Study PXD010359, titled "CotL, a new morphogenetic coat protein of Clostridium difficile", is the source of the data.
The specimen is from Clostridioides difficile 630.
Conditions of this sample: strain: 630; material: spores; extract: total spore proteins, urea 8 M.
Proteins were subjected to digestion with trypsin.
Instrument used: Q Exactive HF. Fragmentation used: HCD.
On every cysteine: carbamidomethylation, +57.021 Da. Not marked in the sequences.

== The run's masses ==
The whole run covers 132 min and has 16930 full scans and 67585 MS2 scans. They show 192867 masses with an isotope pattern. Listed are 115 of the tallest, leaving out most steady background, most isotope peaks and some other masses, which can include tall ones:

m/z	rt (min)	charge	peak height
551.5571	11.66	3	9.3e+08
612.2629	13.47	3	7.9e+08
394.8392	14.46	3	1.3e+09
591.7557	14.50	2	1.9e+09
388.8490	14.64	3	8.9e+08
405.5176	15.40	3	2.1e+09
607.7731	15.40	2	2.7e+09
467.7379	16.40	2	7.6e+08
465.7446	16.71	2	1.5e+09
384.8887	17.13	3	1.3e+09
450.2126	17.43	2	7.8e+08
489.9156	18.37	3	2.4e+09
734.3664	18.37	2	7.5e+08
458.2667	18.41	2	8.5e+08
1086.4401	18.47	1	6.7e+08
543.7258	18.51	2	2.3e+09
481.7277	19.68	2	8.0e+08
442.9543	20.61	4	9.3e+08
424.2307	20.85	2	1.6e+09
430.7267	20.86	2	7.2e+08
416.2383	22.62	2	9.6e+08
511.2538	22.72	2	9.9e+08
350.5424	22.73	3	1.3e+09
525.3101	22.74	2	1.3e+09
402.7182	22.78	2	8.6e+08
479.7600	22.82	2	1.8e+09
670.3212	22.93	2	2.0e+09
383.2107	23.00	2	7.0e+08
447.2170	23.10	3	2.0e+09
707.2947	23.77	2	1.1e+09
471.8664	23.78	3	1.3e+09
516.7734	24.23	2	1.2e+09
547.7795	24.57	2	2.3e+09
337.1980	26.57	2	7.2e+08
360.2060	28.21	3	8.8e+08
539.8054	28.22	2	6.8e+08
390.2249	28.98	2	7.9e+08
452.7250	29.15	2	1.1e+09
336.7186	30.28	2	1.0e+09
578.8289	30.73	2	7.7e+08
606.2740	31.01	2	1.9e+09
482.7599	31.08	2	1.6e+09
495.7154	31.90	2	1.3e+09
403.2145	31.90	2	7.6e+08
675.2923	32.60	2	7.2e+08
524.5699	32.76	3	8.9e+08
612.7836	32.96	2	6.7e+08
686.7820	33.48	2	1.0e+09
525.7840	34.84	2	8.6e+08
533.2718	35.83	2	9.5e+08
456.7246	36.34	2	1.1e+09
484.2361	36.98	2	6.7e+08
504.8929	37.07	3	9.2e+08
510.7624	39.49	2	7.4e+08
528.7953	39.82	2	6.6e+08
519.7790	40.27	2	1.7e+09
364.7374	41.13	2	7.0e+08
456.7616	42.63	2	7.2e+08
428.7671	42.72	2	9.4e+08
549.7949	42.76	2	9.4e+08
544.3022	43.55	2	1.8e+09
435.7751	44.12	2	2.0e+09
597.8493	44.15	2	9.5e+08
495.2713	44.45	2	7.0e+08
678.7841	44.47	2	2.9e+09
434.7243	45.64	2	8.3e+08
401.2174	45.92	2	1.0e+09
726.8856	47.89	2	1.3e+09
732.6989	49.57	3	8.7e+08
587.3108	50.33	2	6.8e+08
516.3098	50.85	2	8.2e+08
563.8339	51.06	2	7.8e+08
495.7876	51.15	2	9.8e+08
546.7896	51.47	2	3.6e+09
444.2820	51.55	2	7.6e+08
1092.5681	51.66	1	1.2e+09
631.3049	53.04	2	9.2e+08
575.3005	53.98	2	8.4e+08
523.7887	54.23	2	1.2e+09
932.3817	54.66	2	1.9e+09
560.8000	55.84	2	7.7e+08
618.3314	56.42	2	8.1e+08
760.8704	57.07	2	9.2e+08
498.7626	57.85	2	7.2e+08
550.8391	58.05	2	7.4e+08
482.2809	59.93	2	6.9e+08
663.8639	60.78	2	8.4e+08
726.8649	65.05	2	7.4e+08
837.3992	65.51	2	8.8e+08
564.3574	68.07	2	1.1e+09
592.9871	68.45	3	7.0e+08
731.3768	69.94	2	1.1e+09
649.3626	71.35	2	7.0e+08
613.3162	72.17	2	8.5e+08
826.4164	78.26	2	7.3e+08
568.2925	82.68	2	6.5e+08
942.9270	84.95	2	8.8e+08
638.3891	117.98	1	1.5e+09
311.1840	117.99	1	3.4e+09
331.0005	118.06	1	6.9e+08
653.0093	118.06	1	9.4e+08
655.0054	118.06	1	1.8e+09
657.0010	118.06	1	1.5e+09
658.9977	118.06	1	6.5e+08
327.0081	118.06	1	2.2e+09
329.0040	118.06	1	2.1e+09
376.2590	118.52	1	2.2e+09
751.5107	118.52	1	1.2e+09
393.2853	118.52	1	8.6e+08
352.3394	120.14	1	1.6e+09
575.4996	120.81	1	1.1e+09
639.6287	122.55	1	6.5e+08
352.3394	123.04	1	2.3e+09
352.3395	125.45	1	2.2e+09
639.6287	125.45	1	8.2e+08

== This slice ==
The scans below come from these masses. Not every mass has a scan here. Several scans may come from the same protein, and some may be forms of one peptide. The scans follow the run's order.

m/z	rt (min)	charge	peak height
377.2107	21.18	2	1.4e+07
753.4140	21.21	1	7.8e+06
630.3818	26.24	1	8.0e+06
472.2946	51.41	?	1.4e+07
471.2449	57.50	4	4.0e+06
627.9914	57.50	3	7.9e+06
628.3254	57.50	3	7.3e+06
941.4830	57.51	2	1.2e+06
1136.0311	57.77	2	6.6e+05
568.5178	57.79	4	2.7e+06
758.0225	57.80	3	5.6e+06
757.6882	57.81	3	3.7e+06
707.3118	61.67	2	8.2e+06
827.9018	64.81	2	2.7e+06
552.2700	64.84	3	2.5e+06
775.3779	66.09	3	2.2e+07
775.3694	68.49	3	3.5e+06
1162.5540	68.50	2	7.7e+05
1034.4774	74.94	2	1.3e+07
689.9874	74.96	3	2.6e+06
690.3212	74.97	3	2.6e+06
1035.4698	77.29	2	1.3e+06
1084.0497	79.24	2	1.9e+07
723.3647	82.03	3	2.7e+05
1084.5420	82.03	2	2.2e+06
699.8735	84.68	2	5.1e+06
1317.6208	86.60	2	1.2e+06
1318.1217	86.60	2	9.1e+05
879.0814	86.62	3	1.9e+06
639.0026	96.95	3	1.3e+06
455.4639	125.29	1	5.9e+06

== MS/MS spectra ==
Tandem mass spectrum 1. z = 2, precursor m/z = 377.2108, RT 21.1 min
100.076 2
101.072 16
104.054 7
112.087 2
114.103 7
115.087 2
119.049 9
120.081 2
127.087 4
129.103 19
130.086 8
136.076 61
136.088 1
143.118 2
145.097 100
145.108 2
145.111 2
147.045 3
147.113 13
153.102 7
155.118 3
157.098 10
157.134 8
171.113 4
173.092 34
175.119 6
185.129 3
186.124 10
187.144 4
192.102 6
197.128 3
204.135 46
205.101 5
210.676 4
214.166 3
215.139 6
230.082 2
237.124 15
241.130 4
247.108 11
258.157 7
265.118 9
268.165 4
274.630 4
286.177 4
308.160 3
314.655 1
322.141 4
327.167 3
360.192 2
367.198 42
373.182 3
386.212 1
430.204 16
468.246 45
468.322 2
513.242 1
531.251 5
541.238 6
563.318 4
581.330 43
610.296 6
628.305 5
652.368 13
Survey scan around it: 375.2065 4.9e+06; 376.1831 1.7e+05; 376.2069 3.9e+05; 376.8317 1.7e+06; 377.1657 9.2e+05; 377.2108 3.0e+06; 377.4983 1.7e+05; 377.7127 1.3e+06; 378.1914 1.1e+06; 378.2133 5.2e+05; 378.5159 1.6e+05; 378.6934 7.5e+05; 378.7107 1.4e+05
Putative IDs: {"TAITYGK": "high, 99%"}
From: GMP synthase [glutamine-hydrolyzing] (guaA, Q18CT8)
Peak assignments:
y1-18	129.103
y1-17	130.086
Imm-Y	136.076
a2	145.097
y1	147.113
internal AI-28	157.134
b2	173.092
internal AI	185.129
y2-18	186.124
internal IT-28	187.144
internal IT-18	197.128
y2	204.135
internal IT	215.139
internal TY-28	237.124
internal TY-18	247.108
internal TY	265.118
b3-18	268.165
b3	286.177
internal TYG	322.141
y3	367.198
y4	468.246
y5-18	563.318
y5	581.330
y6	652.368

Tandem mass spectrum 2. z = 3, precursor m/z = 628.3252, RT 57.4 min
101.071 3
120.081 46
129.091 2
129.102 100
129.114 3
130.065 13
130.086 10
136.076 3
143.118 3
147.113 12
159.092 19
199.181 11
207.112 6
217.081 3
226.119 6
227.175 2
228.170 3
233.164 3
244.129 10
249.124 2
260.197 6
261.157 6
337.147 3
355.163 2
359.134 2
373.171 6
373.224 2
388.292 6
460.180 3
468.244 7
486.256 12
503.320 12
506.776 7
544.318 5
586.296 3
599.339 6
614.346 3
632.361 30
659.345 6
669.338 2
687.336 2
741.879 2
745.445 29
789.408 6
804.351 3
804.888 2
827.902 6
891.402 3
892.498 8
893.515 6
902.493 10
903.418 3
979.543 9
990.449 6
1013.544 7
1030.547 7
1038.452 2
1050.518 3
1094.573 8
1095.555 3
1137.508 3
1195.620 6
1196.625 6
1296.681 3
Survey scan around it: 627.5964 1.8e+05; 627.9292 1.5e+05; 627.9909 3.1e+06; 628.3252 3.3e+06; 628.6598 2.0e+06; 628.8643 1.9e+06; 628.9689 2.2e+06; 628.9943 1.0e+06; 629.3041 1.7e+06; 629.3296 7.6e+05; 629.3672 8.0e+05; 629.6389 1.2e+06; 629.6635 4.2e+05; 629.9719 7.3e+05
Putative IDs: {"VKGDWTTDSFIEDKIK at M+1": "high, 99%"}
From: GMP synthase [glutamine-hydrolyzing] (guaA, Q18CT8)
Peak assignments:
Imm-F	120.081
y1-18	129.102
y1-17	130.086
y1	147.113
Imm-W	159.092
internal TD	217.081
b2	228.170
internal FI-28	233.164
internal DK	244.129
y2	260.197
internal FI	261.157
internal EDK-18	355.163
internal GDW	359.134
internal EDK	373.171
y6(2+)	373.224
y3	388.292
internal GDWT	460.180
internal IEDK	486.256
y4	503.320
b5	586.296
y5-18	614.346
y5	632.361
b6-18	669.338
b6	687.336
y12(2+)	741.879
y6	745.445
y14(2+)	827.902
y7	892.498
b8	903.418
y8	979.543
b9	990.449
y9	1094.573
b10	1137.508
y10	1195.620
y10 13C	1196.625
y11	1296.681

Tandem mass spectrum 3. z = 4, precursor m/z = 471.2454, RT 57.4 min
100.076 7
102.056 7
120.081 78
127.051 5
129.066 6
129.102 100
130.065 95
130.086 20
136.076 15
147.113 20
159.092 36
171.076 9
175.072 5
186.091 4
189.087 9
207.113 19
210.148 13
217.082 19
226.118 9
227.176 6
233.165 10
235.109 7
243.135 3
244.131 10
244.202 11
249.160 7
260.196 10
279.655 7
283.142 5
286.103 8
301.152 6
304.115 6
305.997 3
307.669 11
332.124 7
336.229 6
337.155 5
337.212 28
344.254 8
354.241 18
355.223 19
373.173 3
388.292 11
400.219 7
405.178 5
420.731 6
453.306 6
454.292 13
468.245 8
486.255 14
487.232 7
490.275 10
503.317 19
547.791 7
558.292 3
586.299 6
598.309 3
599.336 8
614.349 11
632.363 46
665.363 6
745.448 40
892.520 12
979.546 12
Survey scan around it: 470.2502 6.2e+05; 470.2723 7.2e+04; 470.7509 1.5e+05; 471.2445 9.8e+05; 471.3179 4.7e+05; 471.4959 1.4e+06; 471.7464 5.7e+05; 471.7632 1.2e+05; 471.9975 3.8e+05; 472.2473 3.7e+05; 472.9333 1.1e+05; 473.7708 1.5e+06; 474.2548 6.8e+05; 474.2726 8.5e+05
Putative IDs: {"VKGDWTTDSFIEDKIK": "high, 99%"}
From: GMP synthase [glutamine-hydrolyzing] (guaA, Q18CT8)
Peak assignments:
Imm-E	102.056
Imm-F	120.081
y1-18	129.102
y1-17	130.086
y1	147.113
Imm-W	159.092
y2	260.196
internal TDS-18	286.103
internal KGD	301.152
internal TDS	304.115
internal EDK	373.173
y3	388.292
b4	400.219
internal IEDK	486.255
internal KGDW	487.232
y8(2+)	490.275
y4	503.317
y9(2+)	547.791
b5	586.299
y10(2+)	598.309
y5-18	614.349
y5	632.363
y6	745.448
y7	892.520
y8	979.546

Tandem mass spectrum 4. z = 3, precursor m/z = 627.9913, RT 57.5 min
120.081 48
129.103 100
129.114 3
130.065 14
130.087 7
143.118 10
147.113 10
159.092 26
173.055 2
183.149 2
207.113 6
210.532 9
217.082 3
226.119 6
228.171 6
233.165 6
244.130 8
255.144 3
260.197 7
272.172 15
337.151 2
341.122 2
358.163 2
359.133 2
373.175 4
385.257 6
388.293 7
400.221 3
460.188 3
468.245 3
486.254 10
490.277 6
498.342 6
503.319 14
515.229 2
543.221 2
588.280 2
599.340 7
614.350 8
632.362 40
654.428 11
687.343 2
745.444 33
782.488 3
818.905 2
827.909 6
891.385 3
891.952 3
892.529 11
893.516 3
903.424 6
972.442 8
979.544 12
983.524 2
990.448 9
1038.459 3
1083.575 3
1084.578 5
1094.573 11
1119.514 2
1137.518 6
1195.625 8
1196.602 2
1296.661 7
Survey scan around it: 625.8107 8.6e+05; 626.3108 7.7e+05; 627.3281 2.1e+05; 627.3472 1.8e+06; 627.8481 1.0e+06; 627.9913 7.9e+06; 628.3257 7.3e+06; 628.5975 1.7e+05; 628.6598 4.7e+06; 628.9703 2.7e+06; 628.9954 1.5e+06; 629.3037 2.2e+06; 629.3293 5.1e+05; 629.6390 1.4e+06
The same neutral mass as scan 3, in a different charge state and at about the same time. The peaks in common include scan 3's y2, y3, y4, y5, y6, y7, y8 and y8(2+).
Putative IDs: {"VKGDWTTDSFIEDKIK": "high, 99%"}
From: GMP synthase [glutamine-hydrolyzing] (guaA, Q18CT8)
Peak assignments:
Imm-F	120.081
y1-18	129.103
y1-17	130.087
y1	147.113
Imm-W	159.092
internal GD	173.055
internal TD	217.082
b2	228.171
internal DK	244.130
y2	260.197
internal IED	358.163
internal GDW	359.133
internal EDK	373.175
y3	388.293
b4	400.221
internal IEDK	486.254
y8(2+)	490.277
y4	503.319
y5-18	614.350
y5	632.362
b6	687.343
y6	745.444
y14-18(2+)	818.905
y14(2+)	827.909
y15(2+)	891.952
y7	892.529
b8	903.424
b9-18	972.442
y8	979.544
b9	990.448
y9	1094.573
b10-18	1119.514
b10	1137.518
y10	1195.625
y11	1296.661

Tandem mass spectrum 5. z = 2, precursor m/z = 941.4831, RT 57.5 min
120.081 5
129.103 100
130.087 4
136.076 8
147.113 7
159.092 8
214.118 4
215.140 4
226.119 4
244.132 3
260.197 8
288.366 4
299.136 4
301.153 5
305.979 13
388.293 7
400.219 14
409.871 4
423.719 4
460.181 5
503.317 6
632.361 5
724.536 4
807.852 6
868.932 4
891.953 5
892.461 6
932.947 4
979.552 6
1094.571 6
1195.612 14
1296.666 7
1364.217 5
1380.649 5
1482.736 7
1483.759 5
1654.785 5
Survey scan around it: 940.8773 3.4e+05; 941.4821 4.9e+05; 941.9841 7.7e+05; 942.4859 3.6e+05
Same neutral mass as scan 4, in a different charge state and at about the same time. Shared peaks include that scan's y3, y4, y5, y8, y9, y10, y11 and y15(2+).
Putative IDs: {"VKGDWTTDSFIEDKIK": "high, 99%"}
From: GMP synthase [glutamine-hydrolyzing] (guaA, Q18CT8)
Peak assignments:
Imm-F	120.081
y1-18	129.103
y1-17	130.087
y1	147.113
Imm-W	159.092
y2	260.197
y3	388.293
b4	400.219
internal GDWT	460.181
y4	503.317
y5	632.361
y15(2+)	891.953
y15(2+) 13C	892.461
y8	979.552
y9	1094.571
y10	1195.612
y11	1296.666
y12	1482.736
y14	1654.785

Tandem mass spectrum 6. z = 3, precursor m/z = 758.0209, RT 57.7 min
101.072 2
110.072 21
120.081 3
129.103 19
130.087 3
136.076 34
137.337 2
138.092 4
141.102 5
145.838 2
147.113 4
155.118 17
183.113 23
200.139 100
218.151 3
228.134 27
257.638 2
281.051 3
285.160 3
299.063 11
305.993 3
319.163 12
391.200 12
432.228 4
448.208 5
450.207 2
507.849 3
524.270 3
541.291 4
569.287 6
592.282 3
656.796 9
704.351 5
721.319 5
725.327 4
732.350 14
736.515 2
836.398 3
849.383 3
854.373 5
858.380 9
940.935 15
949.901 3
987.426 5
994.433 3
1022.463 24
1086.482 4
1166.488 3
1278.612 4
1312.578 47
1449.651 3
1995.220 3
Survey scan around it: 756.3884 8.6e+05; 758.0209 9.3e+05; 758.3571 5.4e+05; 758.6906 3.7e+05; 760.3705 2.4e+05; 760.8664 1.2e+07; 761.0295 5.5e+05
Putative IDs: {"NLYGVQFHPEVEHCLEGDK at M+1": "high, 99%"}
From: GMP synthase [glutamine-hydrolyzing] (guaA, Q18CT8)
Peak assignments:
Imm-Q	101.072
Imm-H	110.072
Imm-F	120.081
y1-18	129.103
y1-17	130.087
Imm-Y	136.076
y1	147.113
a2	200.139
b2	228.134
y3	319.163
b3	391.200
internal GVQF	432.228
y4	448.208
y11(2+)	656.796
y6	721.319
y12(2+)	725.327
y14-17(2+)	854.373
y7	858.380
y16(2+)	940.935
y8	987.426
y17(2+)	1022.463
y9	1086.482
y11	1312.578
y12	1449.651

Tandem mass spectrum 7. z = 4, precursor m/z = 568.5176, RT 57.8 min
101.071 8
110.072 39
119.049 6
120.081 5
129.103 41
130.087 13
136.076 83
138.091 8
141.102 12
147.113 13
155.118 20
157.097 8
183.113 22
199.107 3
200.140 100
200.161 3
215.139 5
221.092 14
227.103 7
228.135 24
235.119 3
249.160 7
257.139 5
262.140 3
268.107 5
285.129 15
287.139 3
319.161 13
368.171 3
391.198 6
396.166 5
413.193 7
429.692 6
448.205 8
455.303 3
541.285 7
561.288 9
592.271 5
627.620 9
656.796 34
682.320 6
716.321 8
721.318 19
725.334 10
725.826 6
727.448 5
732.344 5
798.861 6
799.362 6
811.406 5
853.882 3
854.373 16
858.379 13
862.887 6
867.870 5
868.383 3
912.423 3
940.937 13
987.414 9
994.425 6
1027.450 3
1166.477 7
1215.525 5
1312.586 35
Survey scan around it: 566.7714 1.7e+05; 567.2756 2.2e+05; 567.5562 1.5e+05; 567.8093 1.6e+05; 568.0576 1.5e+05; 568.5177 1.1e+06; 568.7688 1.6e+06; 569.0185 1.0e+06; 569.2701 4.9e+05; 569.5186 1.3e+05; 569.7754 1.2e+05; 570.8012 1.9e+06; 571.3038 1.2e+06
Putative IDs: {"NLYGVQFHPEVEHCLEGDK": "high, 99%"}
From: GMP synthase [glutamine-hydrolyzing] (guaA, Q18CT8)
Peak assignments:
Imm-Q	101.071
Imm-H	110.072
Imm-F	120.081
y1-18	129.103
y1-17	130.087
Imm-Y	136.076
y1	147.113
internal GV	157.097
internal PE-28	199.107
a2	200.140
internal YG	221.092
internal PE	227.103
b2	228.135
internal HP	235.119
y2	262.140
y3	319.161
b3	391.198
internal QFH	413.193
y7(2+)	429.692
y4	448.205
y5	561.288
internal PEVEH	592.271
y16(3+)	627.620
y11(2+)	656.796
y12-18(2+)	716.321
y6	721.318
y12(2+)	725.334
y13(2+)	798.861
y13(2+) 13C	799.362
y14-18(2+)	853.882
y14-17(2+)	854.373
y7	858.379
y14(2+)	862.887
b15(2+)	912.423
y16(2+)	940.937
y8	987.414
y10	1215.525
y11	1312.586

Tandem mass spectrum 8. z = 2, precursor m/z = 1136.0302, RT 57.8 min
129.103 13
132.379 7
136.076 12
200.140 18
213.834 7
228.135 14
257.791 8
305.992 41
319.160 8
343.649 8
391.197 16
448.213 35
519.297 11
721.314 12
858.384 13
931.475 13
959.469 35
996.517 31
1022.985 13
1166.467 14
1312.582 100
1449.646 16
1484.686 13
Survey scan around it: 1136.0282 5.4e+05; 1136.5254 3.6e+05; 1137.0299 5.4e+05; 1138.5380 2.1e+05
The same neutral mass as scan 7, at another charge and at about the same time. The peaks in common include scan 7's b2, b3, y3, y6, y7 and y11.
Putative IDs: {"NLYGVQFHPEVEHCLEGDK": "fairly high, 90%"}
From: GMP synthase [glutamine-hydrolyzing] (guaA, Q18CT8)
Peak assignments:
y1-18	129.103
Imm-Y	136.076
a2	200.140
b2	228.135
y3	319.160
b3	391.197
b4	448.213
y6	721.314
y7	858.384
a8	931.475
b8	959.469
y11	1312.582
y12	1449.646

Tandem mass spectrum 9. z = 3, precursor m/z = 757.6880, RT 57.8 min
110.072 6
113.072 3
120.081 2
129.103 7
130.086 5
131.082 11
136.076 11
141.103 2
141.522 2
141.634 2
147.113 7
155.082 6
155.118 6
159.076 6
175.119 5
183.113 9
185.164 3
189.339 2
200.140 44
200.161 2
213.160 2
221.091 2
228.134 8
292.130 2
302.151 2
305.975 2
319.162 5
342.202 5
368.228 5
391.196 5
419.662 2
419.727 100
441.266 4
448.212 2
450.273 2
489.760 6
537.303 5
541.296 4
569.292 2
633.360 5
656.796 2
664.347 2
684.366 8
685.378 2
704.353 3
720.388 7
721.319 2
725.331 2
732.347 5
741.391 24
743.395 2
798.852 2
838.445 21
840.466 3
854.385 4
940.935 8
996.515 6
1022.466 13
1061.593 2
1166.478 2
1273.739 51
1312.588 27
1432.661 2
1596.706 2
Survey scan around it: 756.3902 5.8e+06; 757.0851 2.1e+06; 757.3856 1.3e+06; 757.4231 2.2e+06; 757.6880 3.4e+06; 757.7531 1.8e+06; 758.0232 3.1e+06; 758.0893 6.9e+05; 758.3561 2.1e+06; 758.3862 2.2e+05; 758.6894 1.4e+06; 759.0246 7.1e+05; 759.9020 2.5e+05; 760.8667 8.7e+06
Same neutral mass as scan 7, in a different charge state and at about the same time. Recurring here: scan 7's y1, y3, y6, y11, y11(2+), y12(2+), y13(2+) and y16(2+).
Putative IDs: {"NLYGVQFHPEVEHCLEGDK": "high, 99%"}
From: GMP synthase [glutamine-hydrolyzing] (guaA, Q18CT8)
Peak assignments:
Imm-H	110.072
Imm-F	120.081
y1-18	129.103
y1-17	130.086
Imm-Y	136.076
y1	147.113
a2	200.140
b2	228.134
y3	319.162
b3	391.196
y11(2+)	656.796
y6	721.319
y12(2+)	725.331
y13(2+)	798.852
y14-17(2+)	854.385
y16(2+)	940.935
y17(2+)	1022.466
y11	1312.588
y13	1596.706

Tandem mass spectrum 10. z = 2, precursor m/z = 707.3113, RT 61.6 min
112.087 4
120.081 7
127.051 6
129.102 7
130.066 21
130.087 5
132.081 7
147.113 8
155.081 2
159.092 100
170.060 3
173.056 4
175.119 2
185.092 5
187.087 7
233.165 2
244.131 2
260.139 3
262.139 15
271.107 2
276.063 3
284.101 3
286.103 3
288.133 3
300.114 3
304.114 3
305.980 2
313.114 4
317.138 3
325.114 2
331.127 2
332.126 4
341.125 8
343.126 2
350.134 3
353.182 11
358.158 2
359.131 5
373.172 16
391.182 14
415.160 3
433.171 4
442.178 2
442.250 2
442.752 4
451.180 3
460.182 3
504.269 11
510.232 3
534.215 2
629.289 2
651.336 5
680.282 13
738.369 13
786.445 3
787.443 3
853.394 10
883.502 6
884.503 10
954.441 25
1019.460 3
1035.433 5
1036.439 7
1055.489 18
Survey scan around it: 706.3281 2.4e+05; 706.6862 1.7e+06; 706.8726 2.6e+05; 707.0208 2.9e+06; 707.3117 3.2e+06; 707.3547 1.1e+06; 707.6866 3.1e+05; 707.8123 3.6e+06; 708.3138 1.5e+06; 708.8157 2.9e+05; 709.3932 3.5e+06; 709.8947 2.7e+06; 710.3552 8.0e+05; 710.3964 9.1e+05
Putative IDs: {"GDWTTDSFIEDK": "high, 99%"}
From: GMP synthase [glutamine-hydrolyzing] (guaA, Q18CT8)
Peak assignments:
Imm-F	120.081
y1-18	129.102
y1-17	130.087
y1	147.113
Imm-W	159.092
b2	173.056
y2-18	244.131
internal WT-28	260.139
y2	262.139
internal TDS-18	286.103
internal WT	288.133
internal TDS	304.114
internal DSF-18	332.126
b3-18	341.125
internal DSF	350.134
internal IED	358.158
b3	359.131
y3-18	373.172
y3	391.182
b4-18	442.178
internal TDSF	451.180
b4	460.182
y4	504.269
y5	651.336
y6	738.369
y7	853.394
y8	954.441
y9	1055.489

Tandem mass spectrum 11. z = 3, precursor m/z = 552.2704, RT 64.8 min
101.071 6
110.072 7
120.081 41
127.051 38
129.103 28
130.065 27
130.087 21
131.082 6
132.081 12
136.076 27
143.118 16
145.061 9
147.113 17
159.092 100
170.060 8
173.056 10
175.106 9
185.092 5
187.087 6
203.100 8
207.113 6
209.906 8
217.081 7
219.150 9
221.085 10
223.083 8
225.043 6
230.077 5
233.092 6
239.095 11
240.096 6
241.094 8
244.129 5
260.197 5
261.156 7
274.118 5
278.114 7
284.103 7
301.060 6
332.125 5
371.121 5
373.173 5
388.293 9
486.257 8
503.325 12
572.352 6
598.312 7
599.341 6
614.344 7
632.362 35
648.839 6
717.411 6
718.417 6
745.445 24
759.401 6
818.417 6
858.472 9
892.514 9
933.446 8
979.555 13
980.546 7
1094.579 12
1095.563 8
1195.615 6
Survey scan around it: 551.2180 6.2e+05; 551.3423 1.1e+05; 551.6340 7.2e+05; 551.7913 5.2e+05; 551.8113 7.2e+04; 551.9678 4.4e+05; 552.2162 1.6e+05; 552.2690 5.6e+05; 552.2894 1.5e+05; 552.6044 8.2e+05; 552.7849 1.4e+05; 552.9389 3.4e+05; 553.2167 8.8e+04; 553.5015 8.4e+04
Against scan 5, this peptide measures about 227.16 Da lighter. Shared peaks include scan 5's y1, y2, y3, y4, y5, y8, y9 and y10. Shifted by that mass: that scan's b4 to 173.056 (b2 here).
Putative IDs: {"GDWTTDSFIEDKIK": "high, 99%"}
From: GMP synthase [glutamine-hydrolyzing] (guaA, Q18CT8)
Peak assignments:
Imm-F	120.081
y1-18	129.103
y1-17	130.087
a2	145.061
y1	147.113
Imm-W	159.092
b2	173.056
internal TD	217.081
internal DK	244.129
y2	260.197
internal EDK	373.173
y3	388.293
internal IEDK	486.257
y4	503.325
y10(2+)	598.312
y5-18	614.344
y5	632.362
y11(2+)	648.839
y6	745.445
y7	892.514
y8	979.555
y9	1094.579
y10	1195.615

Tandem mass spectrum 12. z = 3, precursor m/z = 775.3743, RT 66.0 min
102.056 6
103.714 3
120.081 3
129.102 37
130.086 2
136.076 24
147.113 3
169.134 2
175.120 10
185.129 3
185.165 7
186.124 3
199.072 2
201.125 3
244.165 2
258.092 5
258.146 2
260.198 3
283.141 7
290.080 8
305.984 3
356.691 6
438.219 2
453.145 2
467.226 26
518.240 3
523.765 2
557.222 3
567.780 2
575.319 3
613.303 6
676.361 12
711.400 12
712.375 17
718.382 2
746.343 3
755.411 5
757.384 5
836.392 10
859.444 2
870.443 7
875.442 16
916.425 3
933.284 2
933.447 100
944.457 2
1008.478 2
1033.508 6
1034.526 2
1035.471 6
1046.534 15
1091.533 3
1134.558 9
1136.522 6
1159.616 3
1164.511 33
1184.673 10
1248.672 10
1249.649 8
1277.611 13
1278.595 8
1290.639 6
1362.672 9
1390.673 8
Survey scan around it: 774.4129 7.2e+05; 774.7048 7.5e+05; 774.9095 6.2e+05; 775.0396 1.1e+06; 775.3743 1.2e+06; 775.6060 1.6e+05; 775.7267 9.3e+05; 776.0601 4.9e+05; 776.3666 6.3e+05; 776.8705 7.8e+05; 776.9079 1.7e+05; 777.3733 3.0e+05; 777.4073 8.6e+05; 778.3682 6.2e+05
Putative IDs: {"VRENNVYCEILPCTASIER at M+1": "high, 99%"}
From: GMP synthase [glutamine-hydrolyzing] (guaA, Q18CT8)
Peak assignments:
Imm-E	102.056
Imm-Y	136.076
y1	175.120
internal SI	201.125
internal PC	258.092
internal CE	290.080
b6(2+)	356.691
b7(2+)	438.219
internal YCE	453.145
y8(2+)	467.226
b8(2+)	518.240
y9(2+)	523.765
y5	575.319
b5	613.303
y6	676.361
b6	712.375
y7	836.392
b7	875.442
y8-17	916.425
y8	933.447
b8	1035.471
y9	1046.534
a9	1136.522
y10	1159.616
b9	1164.511
b10	1277.611
b11	1390.673

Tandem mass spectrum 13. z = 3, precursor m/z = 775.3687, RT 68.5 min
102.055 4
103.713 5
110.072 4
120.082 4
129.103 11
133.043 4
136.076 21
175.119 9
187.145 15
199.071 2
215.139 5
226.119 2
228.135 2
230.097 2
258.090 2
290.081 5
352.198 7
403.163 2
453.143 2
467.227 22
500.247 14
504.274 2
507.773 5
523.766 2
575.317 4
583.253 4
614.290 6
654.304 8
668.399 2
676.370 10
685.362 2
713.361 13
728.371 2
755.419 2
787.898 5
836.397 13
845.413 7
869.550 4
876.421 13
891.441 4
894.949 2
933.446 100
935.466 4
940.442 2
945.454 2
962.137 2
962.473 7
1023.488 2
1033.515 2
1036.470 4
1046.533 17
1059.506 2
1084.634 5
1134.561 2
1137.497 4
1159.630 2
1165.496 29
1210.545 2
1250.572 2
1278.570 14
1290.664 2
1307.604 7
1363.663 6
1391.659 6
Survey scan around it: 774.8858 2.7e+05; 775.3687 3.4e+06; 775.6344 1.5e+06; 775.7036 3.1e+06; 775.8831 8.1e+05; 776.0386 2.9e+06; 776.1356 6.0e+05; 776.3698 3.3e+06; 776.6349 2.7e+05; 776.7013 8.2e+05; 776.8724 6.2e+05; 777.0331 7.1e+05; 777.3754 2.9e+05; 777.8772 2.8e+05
Putative IDs: {"VREN[Deamidated]NVYCEILPCTASIER": "fairly high, 90%", "VRENN[Deamidated]VYCEILPCTASIER": "very low, 5%"}
From: GMP synthase [glutamine-hydrolyzing] (guaA, Q18CT8)
Peak assignments (first sequence):
Imm-E	102.055
Imm-C(cam)	133.043
Imm-Y	136.076
y1	175.119
internal PC-28	230.097
internal PC	258.090
internal CE	290.081
internal CEI	403.163
internal YCE	453.143
y8(2+)	467.227
b4	500.247
y4	504.274
y9(2+)	523.766
y5	575.317
b9(2+)	583.253
b5	614.290
y6	676.370
a6	685.362
b6	713.361
y7	836.397
b7	876.421
y8	933.446
b8	1036.470
y9	1046.533
a9	1137.497
y10	1159.630
b9	1165.496
b10	1278.570
a11	1363.663
b11	1391.659

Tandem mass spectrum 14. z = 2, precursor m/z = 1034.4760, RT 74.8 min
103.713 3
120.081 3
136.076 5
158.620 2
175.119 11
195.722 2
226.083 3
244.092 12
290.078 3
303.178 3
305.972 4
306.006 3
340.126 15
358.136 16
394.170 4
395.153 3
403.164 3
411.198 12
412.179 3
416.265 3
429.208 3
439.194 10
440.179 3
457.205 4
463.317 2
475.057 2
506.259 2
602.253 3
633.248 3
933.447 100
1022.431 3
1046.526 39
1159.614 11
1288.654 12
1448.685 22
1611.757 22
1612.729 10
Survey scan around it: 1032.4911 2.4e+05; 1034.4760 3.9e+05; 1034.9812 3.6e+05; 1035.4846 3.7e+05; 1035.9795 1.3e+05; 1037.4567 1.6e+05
Compared with scan 13, the neutral mass is about 256.15 Da lighter. Recurring here: that scan's y1, y8, y9 and y10. Moved by the same mass: that scan's b5 to 358.136 (b3 here), b6 to 457.205 (b4 here), b10 to 1022.431 (b8 here).
Putative IDs: {"ENNVYCEILPCTASIER": "high, 99%"}
From: GMP synthase [glutamine-hydrolyzing] (guaA, Q18CT8)
Peak assignments:
Imm-Y	136.076
y1	175.119
b2-18	226.083
b2	244.092
internal CE	290.078
b3-18	340.126
b3	358.136
internal CEI	403.164
a4	429.208
b4-18	439.194
b4-17	440.179
b4	457.205
b5-18	602.253
y8	933.447
b8	1022.431
y9	1046.526
y10	1159.614
y11	1288.654
y12	1448.685
y13	1611.757

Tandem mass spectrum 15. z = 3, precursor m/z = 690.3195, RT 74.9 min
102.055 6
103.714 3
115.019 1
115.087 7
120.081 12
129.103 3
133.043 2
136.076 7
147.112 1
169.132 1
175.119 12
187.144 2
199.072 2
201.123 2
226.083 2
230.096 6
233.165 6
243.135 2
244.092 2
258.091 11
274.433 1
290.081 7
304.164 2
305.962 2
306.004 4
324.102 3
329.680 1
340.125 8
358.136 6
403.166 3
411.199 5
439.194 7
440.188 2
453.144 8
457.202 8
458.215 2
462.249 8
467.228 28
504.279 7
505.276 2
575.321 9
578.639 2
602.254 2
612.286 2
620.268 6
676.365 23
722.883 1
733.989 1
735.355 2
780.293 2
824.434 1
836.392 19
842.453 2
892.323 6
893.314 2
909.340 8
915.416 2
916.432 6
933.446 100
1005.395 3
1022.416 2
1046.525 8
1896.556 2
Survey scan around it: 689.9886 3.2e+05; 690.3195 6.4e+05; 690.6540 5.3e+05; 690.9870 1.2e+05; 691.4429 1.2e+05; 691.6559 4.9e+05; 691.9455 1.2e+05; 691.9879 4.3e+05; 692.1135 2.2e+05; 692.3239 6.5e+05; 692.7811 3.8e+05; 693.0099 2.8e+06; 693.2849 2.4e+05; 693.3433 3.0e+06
Putative IDs: {"ENNVYCEILPCTASIER at M+1": "high, 99%"}
From: GMP synthase [glutamine-hydrolyzing] (guaA, Q18CT8)
Peak assignments:
a1	102.055
Imm-C(cam)	133.043
Imm-Y	136.076
y1	175.119
internal SI	201.123
b2-18	226.083
internal PC-28	230.096
internal EI	243.135
b2	244.092
internal PC	258.091
internal CE	290.081
y2	304.164
internal YC	324.102
y6-18(2+)	329.680
b3-18	340.125
b3	358.136
internal CEI	403.166
b4-18	439.194
internal YCE	453.144
b4	457.202
y8-18(2+)	458.215
y8(2+)	467.228
y4	504.279
y5	575.321
b5-18	602.254
b5	620.268
y6	676.365
b6	780.293
y7	836.392
b7-17	892.323
b7	909.340
y8-17	916.432
y8	933.446
b8-17	1005.395
b8	1022.416
y9	1046.525

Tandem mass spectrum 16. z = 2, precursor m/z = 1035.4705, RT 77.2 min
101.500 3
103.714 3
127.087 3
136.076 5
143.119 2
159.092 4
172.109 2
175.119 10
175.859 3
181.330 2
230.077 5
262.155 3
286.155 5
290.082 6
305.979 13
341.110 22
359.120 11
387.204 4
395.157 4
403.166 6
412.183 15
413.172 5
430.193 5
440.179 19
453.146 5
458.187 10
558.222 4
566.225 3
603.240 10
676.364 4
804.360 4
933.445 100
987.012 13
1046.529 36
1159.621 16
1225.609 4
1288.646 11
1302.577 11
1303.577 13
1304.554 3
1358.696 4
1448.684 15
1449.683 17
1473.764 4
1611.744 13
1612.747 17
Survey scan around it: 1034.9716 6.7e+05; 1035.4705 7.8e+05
Putative IDs: {"EN[Deamidated]NVYCEILPCTASIER at M+1": "low, 45%", "ENN[Deamidated]VYCEILPCTASIER at M+1": "low, 40%"}
From: GMP synthase [glutamine-hydrolyzing] (guaA, Q18CT8)
Peak assignments (first sequence):
Imm-Y	136.076
y1	175.119
internal N[Deamidated]N	230.077
y2-18	286.155
internal CE	290.082
b3-18	341.110
b3	359.120
internal CEI	403.166
a4	430.193
b4-18	440.179
internal YCE	453.146
b4	458.187
internal YCEI	566.225
b5-18	603.240
y6	676.364
y8	933.445
y9	1046.529
y10	1159.621
y11	1288.646
y12	1448.684
y12 13C	1449.683
y13	1611.744
y13 13C	1612.747

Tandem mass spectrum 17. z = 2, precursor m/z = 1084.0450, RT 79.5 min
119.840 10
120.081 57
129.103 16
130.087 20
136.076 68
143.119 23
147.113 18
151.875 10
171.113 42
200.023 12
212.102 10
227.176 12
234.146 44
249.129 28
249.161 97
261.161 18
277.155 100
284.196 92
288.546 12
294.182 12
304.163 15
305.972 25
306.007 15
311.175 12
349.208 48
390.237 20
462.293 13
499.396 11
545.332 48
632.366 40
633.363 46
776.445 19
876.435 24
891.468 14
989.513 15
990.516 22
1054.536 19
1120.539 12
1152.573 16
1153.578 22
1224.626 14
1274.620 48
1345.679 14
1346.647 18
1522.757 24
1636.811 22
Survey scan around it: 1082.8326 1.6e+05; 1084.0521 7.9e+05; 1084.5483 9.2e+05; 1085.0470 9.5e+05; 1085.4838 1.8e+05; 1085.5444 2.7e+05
Putative IDs: {"GIIFTGGPNSAYLEDSPTISK": "fairly high, 90%"}
From: GMP synthase [glutamine-hydrolyzing] (guaA, Q18CT8)
Peak assignments:
Imm-F	120.081
y1-18	129.103
y1-17	130.087
Imm-Y	136.076
a2	143.119
y1	147.113
b2	171.113
internal PN	212.102
internal II	227.176
y2	234.146
internal YL-28	249.161
internal IF	261.161
internal YL	277.155
b3	284.196
y5	545.332
y6	632.366
y8	876.435
y9	989.513
y10	1152.573
y10 13C	1153.578
b13-17	1274.620

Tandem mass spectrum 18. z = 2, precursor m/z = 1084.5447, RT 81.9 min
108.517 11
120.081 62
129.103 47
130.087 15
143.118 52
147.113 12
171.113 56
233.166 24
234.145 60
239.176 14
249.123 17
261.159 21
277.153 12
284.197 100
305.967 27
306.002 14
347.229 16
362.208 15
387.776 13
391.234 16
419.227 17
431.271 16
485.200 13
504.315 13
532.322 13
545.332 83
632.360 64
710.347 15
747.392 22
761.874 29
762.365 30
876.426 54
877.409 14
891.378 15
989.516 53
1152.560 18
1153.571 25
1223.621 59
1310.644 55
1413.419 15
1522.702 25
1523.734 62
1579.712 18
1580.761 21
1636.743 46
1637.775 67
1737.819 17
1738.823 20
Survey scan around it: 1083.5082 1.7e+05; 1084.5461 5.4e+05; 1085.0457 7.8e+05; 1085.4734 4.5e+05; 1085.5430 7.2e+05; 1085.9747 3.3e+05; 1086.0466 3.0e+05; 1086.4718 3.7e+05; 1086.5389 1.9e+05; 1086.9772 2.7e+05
Relative to scan 17, the neutral mass is about 1.00 Da heavier. Recurring here: scan 17's b3, y1, y2, y5, y6, y8, y9 and y10.
Putative IDs: {"GIIFTGGPN[Deamidated]SAYLEDSPTISK": "fairly high, 95%"}
From: GMP synthase [glutamine-hydrolyzing] (guaA, Q18CT8)
Peak assignments:
Imm-F	120.081
y1-18	129.103
y1-17	130.087
a2	143.118
y1	147.113
b2	171.113
internal IF-28	233.166
y2	234.145
internal FT	249.123
internal IF	261.159
internal YL	277.153
b3	284.197
y3	347.229
internal IFT	362.208
internal IFTG	419.227
b4	431.271
a5	504.315
b5	532.322
y5	545.332
y6	632.360
y7	747.392
y14(2+)	761.874
y8	876.426
y9	989.516
y10	1152.560
y10 13C	1153.571
y11	1223.621
y12	1310.644
y14	1522.702
y16	1636.743
y17	1737.819
y17 13C	1738.823

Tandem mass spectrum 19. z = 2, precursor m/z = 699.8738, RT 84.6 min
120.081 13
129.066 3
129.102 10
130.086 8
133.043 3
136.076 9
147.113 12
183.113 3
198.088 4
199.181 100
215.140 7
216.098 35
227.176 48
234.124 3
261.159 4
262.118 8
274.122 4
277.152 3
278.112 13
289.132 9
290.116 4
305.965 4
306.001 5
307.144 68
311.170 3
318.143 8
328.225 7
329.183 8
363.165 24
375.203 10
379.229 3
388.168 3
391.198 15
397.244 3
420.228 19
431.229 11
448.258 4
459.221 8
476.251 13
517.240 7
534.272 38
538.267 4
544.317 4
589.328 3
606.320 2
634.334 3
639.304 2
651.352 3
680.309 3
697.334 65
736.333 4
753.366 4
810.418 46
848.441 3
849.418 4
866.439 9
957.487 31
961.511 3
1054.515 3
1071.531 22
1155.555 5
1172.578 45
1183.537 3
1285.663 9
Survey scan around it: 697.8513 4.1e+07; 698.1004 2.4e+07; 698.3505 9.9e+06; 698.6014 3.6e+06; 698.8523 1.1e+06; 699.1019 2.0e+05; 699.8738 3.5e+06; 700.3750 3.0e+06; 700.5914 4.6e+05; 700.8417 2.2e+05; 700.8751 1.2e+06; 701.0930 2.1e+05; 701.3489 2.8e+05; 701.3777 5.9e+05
Putative IDs: {"ILTNFLYNICK": "high, 99%"}
From: GMP synthase [glutamine-hydrolyzing] (guaA, Q18CT8)
Peak assignments:
Imm-F	120.081
y1-18	129.102
y1-17	130.086
Imm-C(cam)	133.043
Imm-Y	136.076
y1	147.113
internal TN-18	198.088
a2	199.181
internal LT	215.140
internal TN	216.098
b2	227.176
internal NF-28	234.124
internal FL	261.159
internal NF	262.118
internal IC	274.122
internal YN	278.112
y2-18	289.132
y2-17	290.116
y2	307.144
internal LTN-18	311.170
b3	328.225
internal LTN	329.183
internal TNF	363.165
internal NFL	375.203
internal NIC	388.168
internal LYN	391.198
y3	420.228
internal LTNF	476.251
y4-17	517.240
y4	534.272
internal NFLY	538.267
y10-18(2+)	634.334
y5-17	680.309
y5	697.334
y6	810.418
y7	957.487
b8-18	961.511
y8	1071.531
y9-17	1155.555
y9	1172.578
y10	1285.663

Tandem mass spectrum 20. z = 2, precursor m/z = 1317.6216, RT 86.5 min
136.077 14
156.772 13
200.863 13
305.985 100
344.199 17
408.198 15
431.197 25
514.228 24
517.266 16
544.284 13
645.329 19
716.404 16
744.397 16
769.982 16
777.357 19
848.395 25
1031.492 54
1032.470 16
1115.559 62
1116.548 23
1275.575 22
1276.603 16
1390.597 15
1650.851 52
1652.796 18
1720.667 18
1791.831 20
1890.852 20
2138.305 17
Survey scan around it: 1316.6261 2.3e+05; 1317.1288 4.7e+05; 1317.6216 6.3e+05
Putative IDs: {"VPEGFTIVANTNDCPVAAMENVER at M+1": "medium, 70%", "VPEGFTIVANTN[Deamidated]DCPVAAMENVER": "very low, 10%", "VPEGFTIVAN[Deamidated]TNDCPVAAMENVER": "very low, 5%"}
From: GMP synthase [glutamine-hydrolyzing] (guaA, Q18CT8)
Peak assignments (first sequence):
y4	517.266
internal PEGFTI	645.329
b7	744.397
y6	777.357
y7	848.395
y10	1115.559
y11	1275.575
y12	1390.597

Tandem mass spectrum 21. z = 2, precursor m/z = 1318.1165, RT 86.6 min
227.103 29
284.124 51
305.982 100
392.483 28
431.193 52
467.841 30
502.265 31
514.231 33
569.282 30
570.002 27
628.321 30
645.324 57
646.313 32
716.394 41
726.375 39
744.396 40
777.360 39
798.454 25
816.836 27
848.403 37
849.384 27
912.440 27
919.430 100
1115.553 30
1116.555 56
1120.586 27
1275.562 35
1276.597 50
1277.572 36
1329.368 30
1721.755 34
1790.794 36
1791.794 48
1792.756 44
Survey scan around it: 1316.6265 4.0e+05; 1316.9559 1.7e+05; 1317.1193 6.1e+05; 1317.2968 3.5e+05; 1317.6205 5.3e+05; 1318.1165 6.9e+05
Putative IDs: {"VPEGFTIVANTNDCPVAAMENVER at M+2": "low, 40%", "VPEGFTIVAN[Deamidated]TNDCPVAAMENVER at M+1": "very low, 25%", "VPEGFTIVANTN[Deamidated]DCPVAAMENVER at M+1": "very low, 20%"}
From: GMP synthase [glutamine-hydrolyzing] (guaA, Q18CT8)
Peak assignments (first sequence):
internal PEG	284.124
internal PEGF	431.193
internal PEGFTI	645.324
y5	646.313
b7-18	726.375
b7	744.396
y6	777.360
y7	848.403
y8	919.430
y10	1115.553
y10 13C	1116.555
y11	1275.562
y16	1790.794
y16 13C	1791.794

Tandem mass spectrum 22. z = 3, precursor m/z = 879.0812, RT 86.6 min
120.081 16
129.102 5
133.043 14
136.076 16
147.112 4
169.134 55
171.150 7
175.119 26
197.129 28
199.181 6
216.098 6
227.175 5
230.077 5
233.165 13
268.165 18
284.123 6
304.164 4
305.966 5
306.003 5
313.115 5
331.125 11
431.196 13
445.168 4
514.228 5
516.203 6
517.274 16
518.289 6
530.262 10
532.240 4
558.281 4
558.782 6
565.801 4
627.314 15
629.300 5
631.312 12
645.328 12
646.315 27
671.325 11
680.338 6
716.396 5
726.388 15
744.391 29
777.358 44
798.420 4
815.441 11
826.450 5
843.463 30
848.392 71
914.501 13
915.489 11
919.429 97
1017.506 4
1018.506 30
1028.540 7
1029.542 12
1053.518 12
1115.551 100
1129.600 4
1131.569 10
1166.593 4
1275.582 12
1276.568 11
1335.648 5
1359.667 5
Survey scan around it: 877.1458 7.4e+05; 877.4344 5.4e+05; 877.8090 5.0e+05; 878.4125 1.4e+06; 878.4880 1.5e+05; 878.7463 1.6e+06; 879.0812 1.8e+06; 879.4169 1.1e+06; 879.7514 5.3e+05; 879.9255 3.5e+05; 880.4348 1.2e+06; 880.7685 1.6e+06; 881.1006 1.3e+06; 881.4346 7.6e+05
Putative IDs: {"VPEGFTIVANTNDCPVAAMENVER at M+2": "low, 55%", "VPEGFTIVANTN[Deamidated]DCPVAAMENVER at M+1": "very low, 30%", "VPEGFTIVAN[Deamidated]TNDCPVAAMENVER at M+1": "very low, 15%"}
From: GMP synthase [glutamine-hydrolyzing] (guaA, Q18CT8)
Peak assignments (first sequence):
Imm-F	120.081
Imm-C(cam)	133.043
a2	169.134
y1	175.119
b2	197.129
internal NT	216.098
internal ND	230.077
internal PVA	268.165
internal PEG	284.123
y2	304.164
internal TND-18	313.115
internal TND	331.125
internal PEGF	431.196
internal NTND	445.168
y4	517.274
b5	530.262
internal PEGFT	532.240
y10(2+)	558.281
y10(2+) 13C	558.782
y5-17	629.300
b6	631.312
internal PEGFTI	645.328
y5	646.315
a7	716.396
b7-18	726.388
b7	744.391
y6	777.358
b8	843.463
y7	848.392
b9	914.501
y8	919.429
y9	1018.506
b10	1028.540
b10 13C	1029.542
y10	1115.551
b11	1129.600
y11	1275.582

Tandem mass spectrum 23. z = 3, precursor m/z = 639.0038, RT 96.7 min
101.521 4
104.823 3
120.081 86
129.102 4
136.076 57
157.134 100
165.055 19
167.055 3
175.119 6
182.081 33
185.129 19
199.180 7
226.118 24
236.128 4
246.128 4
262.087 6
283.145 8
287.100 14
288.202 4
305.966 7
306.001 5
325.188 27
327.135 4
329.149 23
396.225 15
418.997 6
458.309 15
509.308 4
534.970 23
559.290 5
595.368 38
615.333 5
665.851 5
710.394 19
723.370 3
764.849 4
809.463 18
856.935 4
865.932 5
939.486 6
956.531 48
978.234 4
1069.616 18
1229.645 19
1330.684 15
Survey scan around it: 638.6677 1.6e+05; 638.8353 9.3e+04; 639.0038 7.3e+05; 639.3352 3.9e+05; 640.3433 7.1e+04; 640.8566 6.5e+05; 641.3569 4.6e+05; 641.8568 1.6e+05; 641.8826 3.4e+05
Putative IDs: {"AIGDNLTCIFVDHGLLR at M+1": "fairly high, 95%", "AIGDN[Deamidated]LTCIFVDHGLLR": "very low, 5%"}
From: GMP synthase [glutamine-hydrolyzing] (guaA, Q18CT8)
Peak assignments (first sequence):
Imm-F	120.081
a2	157.134
y1	175.119
b2	185.129
internal TC	262.087
internal GDN	287.100
y2	288.202
y7-18(2+)	396.225
y4	458.309
y5	595.368
y10(2+)	615.333
y11(2+)	665.851
y6	710.394
y7	809.463
y8	956.531
y9	1069.616
y10	1229.645
y11	1330.684

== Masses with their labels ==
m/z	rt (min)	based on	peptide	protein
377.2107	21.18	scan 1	TAITYGK	guaA
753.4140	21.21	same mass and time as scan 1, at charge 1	TAITYGK	guaA
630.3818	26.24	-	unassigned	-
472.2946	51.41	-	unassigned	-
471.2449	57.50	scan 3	VKGDWTTDSFIEDKIK	guaA
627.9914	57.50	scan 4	VKGDWTTDSFIEDKIK	guaA
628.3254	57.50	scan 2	VKGDWTTDSFIEDKIK at M+1	guaA
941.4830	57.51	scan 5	VKGDWTTDSFIEDKIK	guaA
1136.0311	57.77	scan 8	NLYGVQFHPEVEHCLEGDK	guaA
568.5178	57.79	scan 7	NLYGVQFHPEVEHCLEGDK	guaA
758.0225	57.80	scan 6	NLYGVQFHPEVEHCLEGDK at M+1	guaA
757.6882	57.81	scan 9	NLYGVQFHPEVEHCLEGDK	guaA
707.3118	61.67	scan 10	GDWTTDSFIEDK	guaA
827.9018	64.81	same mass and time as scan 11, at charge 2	GDWTTDSFIEDKIK	guaA
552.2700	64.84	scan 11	GDWTTDSFIEDKIK	guaA
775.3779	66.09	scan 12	VRENNVYCEILPCTASIER at M+1	guaA
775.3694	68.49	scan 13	VREN[Deamidated]NVYCEILPCTASIER (site uncertain)	guaA
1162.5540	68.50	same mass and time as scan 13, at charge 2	VREN[Deamidated]NVYCEILPCTASIER (site uncertain)	guaA
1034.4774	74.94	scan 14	ENNVYCEILPCTASIER	guaA
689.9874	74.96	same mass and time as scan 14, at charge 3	ENNVYCEILPCTASIER	guaA
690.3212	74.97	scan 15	ENNVYCEILPCTASIER at M+1	guaA
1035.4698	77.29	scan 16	EN[Deamidated]NVYCEILPCTASIER at M+1 (uncertain)	guaA
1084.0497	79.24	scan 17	GIIFTGGPNSAYLEDSPTISK	guaA
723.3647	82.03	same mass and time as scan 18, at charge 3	GIIFTGGPN[Deamidated]SAYLEDSPTISK	guaA
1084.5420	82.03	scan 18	GIIFTGGPN[Deamidated]SAYLEDSPTISK	guaA
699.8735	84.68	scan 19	ILTNFLYNICK	guaA
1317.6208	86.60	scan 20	VPEGFTIVANTNDCPVAAMENVER at M+1 (uncertain)	guaA
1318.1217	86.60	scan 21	VPEGFTIVANTNDCPVAAMENVER at M+2 (uncertain)	guaA
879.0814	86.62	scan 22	VPEGFTIVANTNDCPVAAMENVER at M+2 (uncertain)	guaA
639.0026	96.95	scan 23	AIGDNLTCIFVDHGLLR at M+1	guaA
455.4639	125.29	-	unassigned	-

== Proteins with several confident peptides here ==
- Scans 1, 2, 3, 4, 5, 6, 7, 8, 9, 10, 11, 12, 13, 14, 15, 16, 17, 18, 19, 20, 21, 22 and 23: 11 peptides of GMP synthase [glutamine-hydrolyzing] (guaA, Q18CT8). These scans cover residues 23-41, 49-69, 109-115, 138-207 and 238-254 of its 511 residues.